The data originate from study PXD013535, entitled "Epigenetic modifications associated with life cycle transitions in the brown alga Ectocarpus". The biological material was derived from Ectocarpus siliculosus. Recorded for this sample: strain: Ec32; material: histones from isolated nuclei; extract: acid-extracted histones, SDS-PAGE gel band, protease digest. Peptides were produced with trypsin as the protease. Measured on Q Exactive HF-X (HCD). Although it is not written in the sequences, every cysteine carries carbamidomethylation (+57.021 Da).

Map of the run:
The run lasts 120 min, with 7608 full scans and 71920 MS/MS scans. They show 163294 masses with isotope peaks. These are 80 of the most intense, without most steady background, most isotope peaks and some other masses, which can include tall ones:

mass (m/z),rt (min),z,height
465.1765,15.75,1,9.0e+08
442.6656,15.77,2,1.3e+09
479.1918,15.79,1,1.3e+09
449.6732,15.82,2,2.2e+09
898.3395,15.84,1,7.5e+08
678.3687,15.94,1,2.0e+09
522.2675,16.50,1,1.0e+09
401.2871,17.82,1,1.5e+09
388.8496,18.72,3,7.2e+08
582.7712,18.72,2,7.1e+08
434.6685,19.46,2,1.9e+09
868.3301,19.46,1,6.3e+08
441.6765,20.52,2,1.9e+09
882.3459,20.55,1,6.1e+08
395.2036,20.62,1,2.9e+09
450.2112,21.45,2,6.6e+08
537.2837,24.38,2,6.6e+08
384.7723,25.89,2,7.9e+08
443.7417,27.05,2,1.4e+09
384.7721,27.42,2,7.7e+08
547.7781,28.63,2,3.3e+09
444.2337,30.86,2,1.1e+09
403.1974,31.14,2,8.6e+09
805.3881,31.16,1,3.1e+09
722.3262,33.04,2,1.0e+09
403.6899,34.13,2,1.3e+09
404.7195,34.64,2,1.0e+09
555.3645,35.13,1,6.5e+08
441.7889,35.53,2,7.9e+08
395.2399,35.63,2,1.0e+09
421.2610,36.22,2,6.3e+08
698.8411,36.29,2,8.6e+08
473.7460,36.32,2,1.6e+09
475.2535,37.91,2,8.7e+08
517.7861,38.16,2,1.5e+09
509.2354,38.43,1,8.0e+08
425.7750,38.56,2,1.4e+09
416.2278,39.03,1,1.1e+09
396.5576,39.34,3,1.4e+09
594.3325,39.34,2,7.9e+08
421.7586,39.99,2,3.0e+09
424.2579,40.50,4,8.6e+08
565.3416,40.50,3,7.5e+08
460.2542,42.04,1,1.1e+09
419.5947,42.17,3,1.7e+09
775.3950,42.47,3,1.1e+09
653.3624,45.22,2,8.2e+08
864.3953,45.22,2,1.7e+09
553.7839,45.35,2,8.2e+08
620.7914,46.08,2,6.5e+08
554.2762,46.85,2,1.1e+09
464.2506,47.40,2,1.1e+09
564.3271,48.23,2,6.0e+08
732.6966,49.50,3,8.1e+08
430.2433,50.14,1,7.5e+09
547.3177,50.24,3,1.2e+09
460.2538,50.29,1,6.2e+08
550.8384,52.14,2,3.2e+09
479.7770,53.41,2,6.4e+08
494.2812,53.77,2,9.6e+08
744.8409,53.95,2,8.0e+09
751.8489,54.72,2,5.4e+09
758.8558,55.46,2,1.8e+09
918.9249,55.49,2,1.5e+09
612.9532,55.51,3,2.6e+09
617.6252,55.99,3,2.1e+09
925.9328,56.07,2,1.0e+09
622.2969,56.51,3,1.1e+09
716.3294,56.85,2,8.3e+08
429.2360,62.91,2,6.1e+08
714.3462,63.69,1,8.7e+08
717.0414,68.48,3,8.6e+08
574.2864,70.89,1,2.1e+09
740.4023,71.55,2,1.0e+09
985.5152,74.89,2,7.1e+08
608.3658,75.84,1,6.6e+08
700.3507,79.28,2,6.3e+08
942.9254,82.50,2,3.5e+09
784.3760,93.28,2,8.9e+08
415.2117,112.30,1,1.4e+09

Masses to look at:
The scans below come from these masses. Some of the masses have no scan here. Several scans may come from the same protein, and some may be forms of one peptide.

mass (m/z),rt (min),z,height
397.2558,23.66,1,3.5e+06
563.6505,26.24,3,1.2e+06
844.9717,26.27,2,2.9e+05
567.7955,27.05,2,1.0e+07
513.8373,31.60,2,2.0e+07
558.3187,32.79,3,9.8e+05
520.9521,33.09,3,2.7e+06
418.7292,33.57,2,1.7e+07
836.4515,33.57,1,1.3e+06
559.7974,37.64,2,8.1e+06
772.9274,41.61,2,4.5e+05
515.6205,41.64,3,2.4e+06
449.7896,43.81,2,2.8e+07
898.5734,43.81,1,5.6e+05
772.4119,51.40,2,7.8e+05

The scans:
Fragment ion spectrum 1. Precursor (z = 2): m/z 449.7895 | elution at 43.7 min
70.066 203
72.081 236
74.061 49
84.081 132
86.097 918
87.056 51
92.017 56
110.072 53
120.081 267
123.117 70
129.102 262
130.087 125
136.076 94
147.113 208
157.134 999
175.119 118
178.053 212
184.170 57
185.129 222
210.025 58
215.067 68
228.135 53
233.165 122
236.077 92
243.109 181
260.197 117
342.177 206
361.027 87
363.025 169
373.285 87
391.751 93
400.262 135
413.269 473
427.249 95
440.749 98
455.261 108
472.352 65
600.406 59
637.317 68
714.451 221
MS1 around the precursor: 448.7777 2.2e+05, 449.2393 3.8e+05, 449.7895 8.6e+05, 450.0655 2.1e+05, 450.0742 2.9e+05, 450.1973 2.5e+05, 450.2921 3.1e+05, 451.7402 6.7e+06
Peak identities: 147.11 [y1], 260.20 [y2], 373.29 [y3], 472.35 [y4], 600.41 [y5], 714.45 [y6], 185.13 [b2], 129.10 [y1-H2O], 130.09 [y1-NH3], 157.13 [a2], 228.14 [LN internal], 243.11 [NQ internal], 342.18 [NQV internal], 455.26 [LNQV internal], 72.08 [V immonium], 84.08 [K-NH3 immonium], 86.10 [L/I immonium], 87.06 [N immonium]
Candidate: ALNQVILK
Certainty: near certain
Lower-ranked matches: none found

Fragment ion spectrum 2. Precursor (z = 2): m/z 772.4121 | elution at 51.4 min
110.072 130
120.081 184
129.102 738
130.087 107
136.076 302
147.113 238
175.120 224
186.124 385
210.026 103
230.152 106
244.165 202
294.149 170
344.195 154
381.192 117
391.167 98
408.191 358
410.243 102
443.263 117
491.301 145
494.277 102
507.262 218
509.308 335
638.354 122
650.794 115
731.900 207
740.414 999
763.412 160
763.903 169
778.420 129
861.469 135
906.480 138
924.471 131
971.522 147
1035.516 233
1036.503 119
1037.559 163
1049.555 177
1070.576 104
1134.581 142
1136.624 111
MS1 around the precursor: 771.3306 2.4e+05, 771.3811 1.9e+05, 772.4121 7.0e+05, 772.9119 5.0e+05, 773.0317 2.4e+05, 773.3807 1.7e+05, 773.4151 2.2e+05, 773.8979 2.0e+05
Peak identities: 147.11 [y1], 294.15 [y2], 408.19 [y3], 507.26 [y4], 778.42 [y7], 906.48 [y8], 1035.52 [y9], 1134.58 [y10], 410.24 [b4], 509.31 [b5], 638.35 [b6], 924.47 [b9], 1037.56 [b10], 1136.62 [b11], 129.10 [y1-H2O], 130.09 [y1-NH3], 230.15 [y2-CH4SO], 344.20 [y3-CH4SO], 391.17 [y3-NH3], 443.26 [y4-CH4SO], 381.19 [y7-NH3++], 971.52 [y9-CH4SO], 491.30 [b5-H2O], 740.41 [prec-CH4SO++], 763.41 [prec-H2O++], 763.90 [prec-NH3++], 186.12 [GK internal]
Candidate: [-17.0265]-QLGKVEQSAIVNM[+15.9949]K
Certainty: near certain
Lower-ranked matches: none found

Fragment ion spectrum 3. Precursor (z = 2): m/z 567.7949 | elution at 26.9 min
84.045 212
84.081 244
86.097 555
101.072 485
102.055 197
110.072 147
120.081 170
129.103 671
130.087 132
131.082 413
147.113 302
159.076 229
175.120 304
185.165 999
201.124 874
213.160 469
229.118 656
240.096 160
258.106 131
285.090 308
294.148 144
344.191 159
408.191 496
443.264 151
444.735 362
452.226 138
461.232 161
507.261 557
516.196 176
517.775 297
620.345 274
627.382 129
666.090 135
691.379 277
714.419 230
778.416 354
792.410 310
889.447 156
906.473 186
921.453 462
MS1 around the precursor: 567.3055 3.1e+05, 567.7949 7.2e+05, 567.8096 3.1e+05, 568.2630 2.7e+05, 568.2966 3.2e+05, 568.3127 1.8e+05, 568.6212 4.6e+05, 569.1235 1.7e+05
Relative to scan 2, the neutral mass is about 409.23 Da lighter. Shared peaks include that scan's y1, y2, y3, y4, y7 and y8. Moved by the same mass: scan 2's b6 to 229.12 (b2 here).
Peak identities: 147.11 [y1], 294.15 [y2], 408.19 [y3], 507.26 [y4], 620.35 [y5], 691.38 [y6], 778.42 [y7], 906.47 [y8], 229.12 [b2], 129.10 [y1-H2O], 130.09 [y1-NH3], 344.19 [y3-CH4SO], 443.26 [y4-CH4SO], 627.38 [y6-CH4SO], 714.42 [y7-CH4SO], 889.45 [y8-NH3], 444.74 [y8-H2O++], 201.12 [a2], 131.08 [SA-CO internal], 159.08 [SA internal], 185.17 [IV-CO internal], 213.16 [IV internal], 240.10 [EQ-H2O internal], 258.11 [EQ internal], 84.05 [E-H2O immonium], 84.08 [K-NH3 immonium], 86.10 [L/I immonium], 101.07 [Q immonium], 102.06 [E immonium]
Candidate: VEQSAIVNM[+15.9949]K
Certainty: near certain
Lower-ranked matches: none found

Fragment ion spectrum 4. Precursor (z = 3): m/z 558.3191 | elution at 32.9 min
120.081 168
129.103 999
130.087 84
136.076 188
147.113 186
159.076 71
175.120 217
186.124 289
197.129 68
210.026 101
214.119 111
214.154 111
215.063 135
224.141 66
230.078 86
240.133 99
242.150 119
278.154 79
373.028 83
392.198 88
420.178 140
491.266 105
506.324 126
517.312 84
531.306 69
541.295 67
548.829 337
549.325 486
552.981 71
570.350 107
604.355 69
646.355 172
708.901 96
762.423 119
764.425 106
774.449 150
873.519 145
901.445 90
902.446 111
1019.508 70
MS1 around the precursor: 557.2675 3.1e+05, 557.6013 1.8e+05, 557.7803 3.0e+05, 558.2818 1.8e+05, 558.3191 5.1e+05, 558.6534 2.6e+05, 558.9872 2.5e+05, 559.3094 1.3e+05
Peak identities: 147.11 [y1], 278.15 [y2], 392.20 [y3], 491.27 [y4], 604.36 [y5], 762.42 [y7], 708.90 [y13++], 129.10 [y1-H2O], 130.09 [y1-NH3], 764.43 [y14-NH3++], 240.13 [b2-NH3], 120.08 [b2-H2O++]
Candidate: KQLGKVEQSAIVNMK
Certainty: near certain
Lower-ranked matches: none found

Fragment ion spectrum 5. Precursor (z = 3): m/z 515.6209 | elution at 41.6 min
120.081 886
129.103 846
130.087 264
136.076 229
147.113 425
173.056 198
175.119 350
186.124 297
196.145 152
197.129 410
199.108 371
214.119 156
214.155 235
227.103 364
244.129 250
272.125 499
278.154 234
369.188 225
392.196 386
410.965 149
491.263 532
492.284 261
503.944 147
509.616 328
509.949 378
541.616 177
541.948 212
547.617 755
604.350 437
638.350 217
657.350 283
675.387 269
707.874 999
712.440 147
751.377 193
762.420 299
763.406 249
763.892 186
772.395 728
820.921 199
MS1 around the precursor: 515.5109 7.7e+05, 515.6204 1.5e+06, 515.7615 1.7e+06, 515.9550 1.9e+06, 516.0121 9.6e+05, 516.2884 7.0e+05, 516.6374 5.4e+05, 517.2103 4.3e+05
Against scan 4, the neutral mass is about 128.09 Da lighter. Shared peaks include that scan's y1, y2, y3, y4, y5 and y7.
Peak identities: 147.11 [y1], 278.15 [y2], 392.20 [y3], 491.26 [y4], 604.35 [y5], 675.39 [y6], 762.42 [y7], 129.10 [y1-H2O], 130.09 [y1-NH3], 638.35 [b6-NH3], 214.16 [a2], 509.62 [prec-H2O+++], 509.95 [prec-NH3+++]
Candidate: QLGKVEQSAIVNMK
Certainty: near certain
Lower-ranked matches: none found

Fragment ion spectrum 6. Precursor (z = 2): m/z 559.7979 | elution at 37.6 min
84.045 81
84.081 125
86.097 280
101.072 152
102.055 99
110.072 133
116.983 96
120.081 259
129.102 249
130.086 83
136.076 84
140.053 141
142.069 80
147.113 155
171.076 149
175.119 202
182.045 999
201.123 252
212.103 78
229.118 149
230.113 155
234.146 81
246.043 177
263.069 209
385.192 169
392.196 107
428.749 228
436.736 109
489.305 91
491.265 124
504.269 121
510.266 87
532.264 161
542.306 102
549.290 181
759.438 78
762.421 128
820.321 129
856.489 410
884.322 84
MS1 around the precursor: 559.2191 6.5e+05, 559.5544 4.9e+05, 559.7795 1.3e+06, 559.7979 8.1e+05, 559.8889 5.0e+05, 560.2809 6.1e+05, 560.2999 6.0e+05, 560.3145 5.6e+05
Relative to scan 3, the neutral mass is about 15.99 Da lighter. Recurring here: that scan's b2 and y1. Shifted by that mass: that scan's y3 to 392.20, y4 to 491.27, y7 to 762.42.
Peak identities: 147.11 [y1], 392.20 [y3], 491.27 [y4], 762.42 [y7], 510.27 [y9++], 229.12 [b2], 129.10 [y1-H2O], 130.09 [y1-NH3], 436.74 [y8-H2O++], 201.12 [a2], 84.05 [E-H2O immonium], 84.08 [K-NH3 immonium], 86.10 [L/I immonium], 101.07 [Q immonium], 102.06 [E immonium]
Candidate: VEQSAIVNMK
Certainty: near certain
Lower-ranked matches: none found

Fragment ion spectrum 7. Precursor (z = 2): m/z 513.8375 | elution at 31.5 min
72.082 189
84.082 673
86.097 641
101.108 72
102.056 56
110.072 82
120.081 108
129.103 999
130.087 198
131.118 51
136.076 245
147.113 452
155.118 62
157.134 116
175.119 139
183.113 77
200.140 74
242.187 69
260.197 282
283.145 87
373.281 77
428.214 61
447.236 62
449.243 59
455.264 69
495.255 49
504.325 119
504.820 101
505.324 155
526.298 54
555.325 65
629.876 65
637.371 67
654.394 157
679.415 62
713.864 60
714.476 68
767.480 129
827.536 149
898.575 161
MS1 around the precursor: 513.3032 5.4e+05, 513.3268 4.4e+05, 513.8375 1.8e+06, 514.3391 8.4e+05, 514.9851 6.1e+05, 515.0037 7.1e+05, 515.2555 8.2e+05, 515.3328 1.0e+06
Against scan 1, the neutral mass is about 128.10 Da heavier. Recurring here: scan 1's y1, y2 and y3.
Peak identities: 147.11 [y1], 260.20 [y2], 373.28 [y3], 827.54 [y7], 898.58 [y8], 200.14 [b2], 555.33 [b5], 654.39 [b6], 767.48 [b7], 129.10 [y1-H2O], 130.09 [y1-NH3], 242.19 [y2-H2O], 183.11 [b2-NH3], 637.37 [b6-NH3], 101.11 [a1], 505.32 [prec-NH3++], 455.26 [LNQV internal], 72.08 [V immonium], 84.08 [K-NH3 immonium], 86.10 [L/I immonium]
Candidate: KALNQVILK
Certainty: near certain
Lower-ranked matches: none found

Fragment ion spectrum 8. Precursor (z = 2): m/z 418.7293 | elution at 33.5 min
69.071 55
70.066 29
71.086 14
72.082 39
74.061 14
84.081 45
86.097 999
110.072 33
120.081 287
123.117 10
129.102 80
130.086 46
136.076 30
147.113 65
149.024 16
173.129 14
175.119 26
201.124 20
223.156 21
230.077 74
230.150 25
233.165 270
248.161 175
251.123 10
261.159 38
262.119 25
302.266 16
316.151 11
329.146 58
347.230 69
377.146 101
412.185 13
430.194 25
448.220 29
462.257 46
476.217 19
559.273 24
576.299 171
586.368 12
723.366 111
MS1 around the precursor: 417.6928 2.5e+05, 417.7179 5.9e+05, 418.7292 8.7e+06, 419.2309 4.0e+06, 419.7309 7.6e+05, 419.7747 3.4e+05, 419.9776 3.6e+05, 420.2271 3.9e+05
Peak identities: 147.11 [y1], 248.16 [y2], 347.23 [y3], 462.26 [y4], 576.30 [y5], 723.37 [y6], 261.16 [b2], 129.10 [y1-H2O], 130.09 [y1-NH3], 230.15 [y2-H2O], 559.27 [y5-NH3], 233.17 [a2], 173.13 [VT-CO internal], 201.12 [VT internal], 230.08 [ND internal], 262.12 [FN internal], 316.15 [DVT internal], 329.15 [NDV internal], 377.15 [FND internal], 430.19 [NDVT internal], 476.22 [FNDV internal], 72.08 [V immonium], 74.06 [T immonium], 84.08 [K-NH3 immonium], 86.10 [L/I immonium], 120.08 [F immonium]
Candidate: IFNDVTK
Certainty: near certain
Lower-ranked matches: none found

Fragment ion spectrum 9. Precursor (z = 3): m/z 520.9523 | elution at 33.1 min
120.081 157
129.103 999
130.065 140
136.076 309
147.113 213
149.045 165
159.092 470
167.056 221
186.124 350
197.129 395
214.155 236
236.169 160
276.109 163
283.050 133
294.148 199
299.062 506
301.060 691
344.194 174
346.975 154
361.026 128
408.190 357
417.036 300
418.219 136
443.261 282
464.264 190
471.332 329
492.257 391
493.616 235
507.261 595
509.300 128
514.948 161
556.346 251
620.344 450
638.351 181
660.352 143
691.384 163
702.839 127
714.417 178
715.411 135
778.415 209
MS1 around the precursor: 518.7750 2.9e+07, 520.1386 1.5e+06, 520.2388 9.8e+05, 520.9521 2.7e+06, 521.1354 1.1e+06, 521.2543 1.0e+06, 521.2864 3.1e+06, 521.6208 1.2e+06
Relative to scan 5, this peptide measures about 15.99 Da heavier. Shared peaks include scan 5's y1. Shifted by that mass: scan 5's y2 to 294.15, y3 to 408.19, y4 to 507.26, y5 to 620.34, y6 to 691.38.
Peak identities: 147.11 [y1], 294.15 [y2], 408.19 [y3], 507.26 [y4], 620.34 [y5], 691.38 [y6], 778.42 [y7], 660.35 [y12++], 129.10 [y1-H2O], 344.19 [y3-CH4SO], 443.26 [y4-CH4SO], 556.35 [y5-CH4SO], 714.42 [y7-CH4SO], 638.35 [b6-NH3], 214.16 [a2], 514.95 [prec-H2O+++]
Candidate: QLGKVEQSAIVNM[+15.9949]K
Certainty: near certain
Lower-ranked matches: none found

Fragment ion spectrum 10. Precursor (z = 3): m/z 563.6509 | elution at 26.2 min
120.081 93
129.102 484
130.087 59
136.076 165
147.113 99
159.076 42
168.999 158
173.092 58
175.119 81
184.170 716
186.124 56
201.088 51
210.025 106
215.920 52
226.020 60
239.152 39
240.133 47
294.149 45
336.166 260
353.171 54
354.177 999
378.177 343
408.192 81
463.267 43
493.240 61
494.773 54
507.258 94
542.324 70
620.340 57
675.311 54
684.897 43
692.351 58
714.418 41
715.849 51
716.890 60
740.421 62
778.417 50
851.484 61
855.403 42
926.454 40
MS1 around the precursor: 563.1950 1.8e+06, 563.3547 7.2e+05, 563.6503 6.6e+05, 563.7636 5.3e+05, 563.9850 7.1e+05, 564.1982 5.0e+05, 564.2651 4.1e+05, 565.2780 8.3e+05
Relative to scan 4, this peptide measures about 16.00 Da heavier. Recurring here: scan 4's y1. Moved by the same mass: that scan's y2 to 294.15, y3 to 408.19, y4 to 507.26, y5 to 620.34, y7 to 778.42.
Peak identities: 147.11 [y1], 294.15 [y2], 408.19 [y3], 507.26 [y4], 620.34 [y5], 778.42 [y7], 716.89 [y13++], 129.10 [y1-H2O], 130.09 [y1-NH3], 714.42 [y7-CH4SO], 684.90 [y13-CH4SO++], 239.15 [b2-H2O], 240.13 [b2-NH3]
Candidate: KQLGKVEQSAIVNM[+15.9949]K
Certainty: very likely
Lower-ranked matches: none found

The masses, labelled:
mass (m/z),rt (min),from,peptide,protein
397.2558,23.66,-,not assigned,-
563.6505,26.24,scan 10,KQLGKVEQSAIVNM[+15.9949]K,atpF
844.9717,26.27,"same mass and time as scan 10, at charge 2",KQLGKVEQSAIVNM[+15.9949]K,atpF
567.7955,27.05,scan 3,VEQSAIVNM[+15.9949]K,atpF
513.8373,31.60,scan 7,KALNQVILK,atpF
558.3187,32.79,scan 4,KQLGKVEQSAIVNMK,atpF
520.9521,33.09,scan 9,QLGKVEQSAIVNM[+15.9949]K,atpF
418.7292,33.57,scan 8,IFNDVTK,atpF
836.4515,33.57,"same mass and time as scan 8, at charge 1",IFNDVTK,atpF
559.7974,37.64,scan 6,VEQSAIVNMK,atpF
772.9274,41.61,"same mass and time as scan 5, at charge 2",QLGKVEQSAIVNMK,atpF
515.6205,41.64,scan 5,QLGKVEQSAIVNMK,atpF
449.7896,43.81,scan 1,ALNQVILK,atpF
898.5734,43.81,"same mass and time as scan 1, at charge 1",ALNQVILK,atpF
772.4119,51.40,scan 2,[-17.0265]-QLGKVEQSAIVNM[+15.9949]K,atpF

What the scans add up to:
- Scans 1, 2, 3, 4, 5, 6, 7, 8, 9 and 10: 6 peptides of ATP synthase subunit b, chloroplastic (atpF, D1J795). These scans cover residues 127-133, 138-146 and 149-163 of its 169 residues.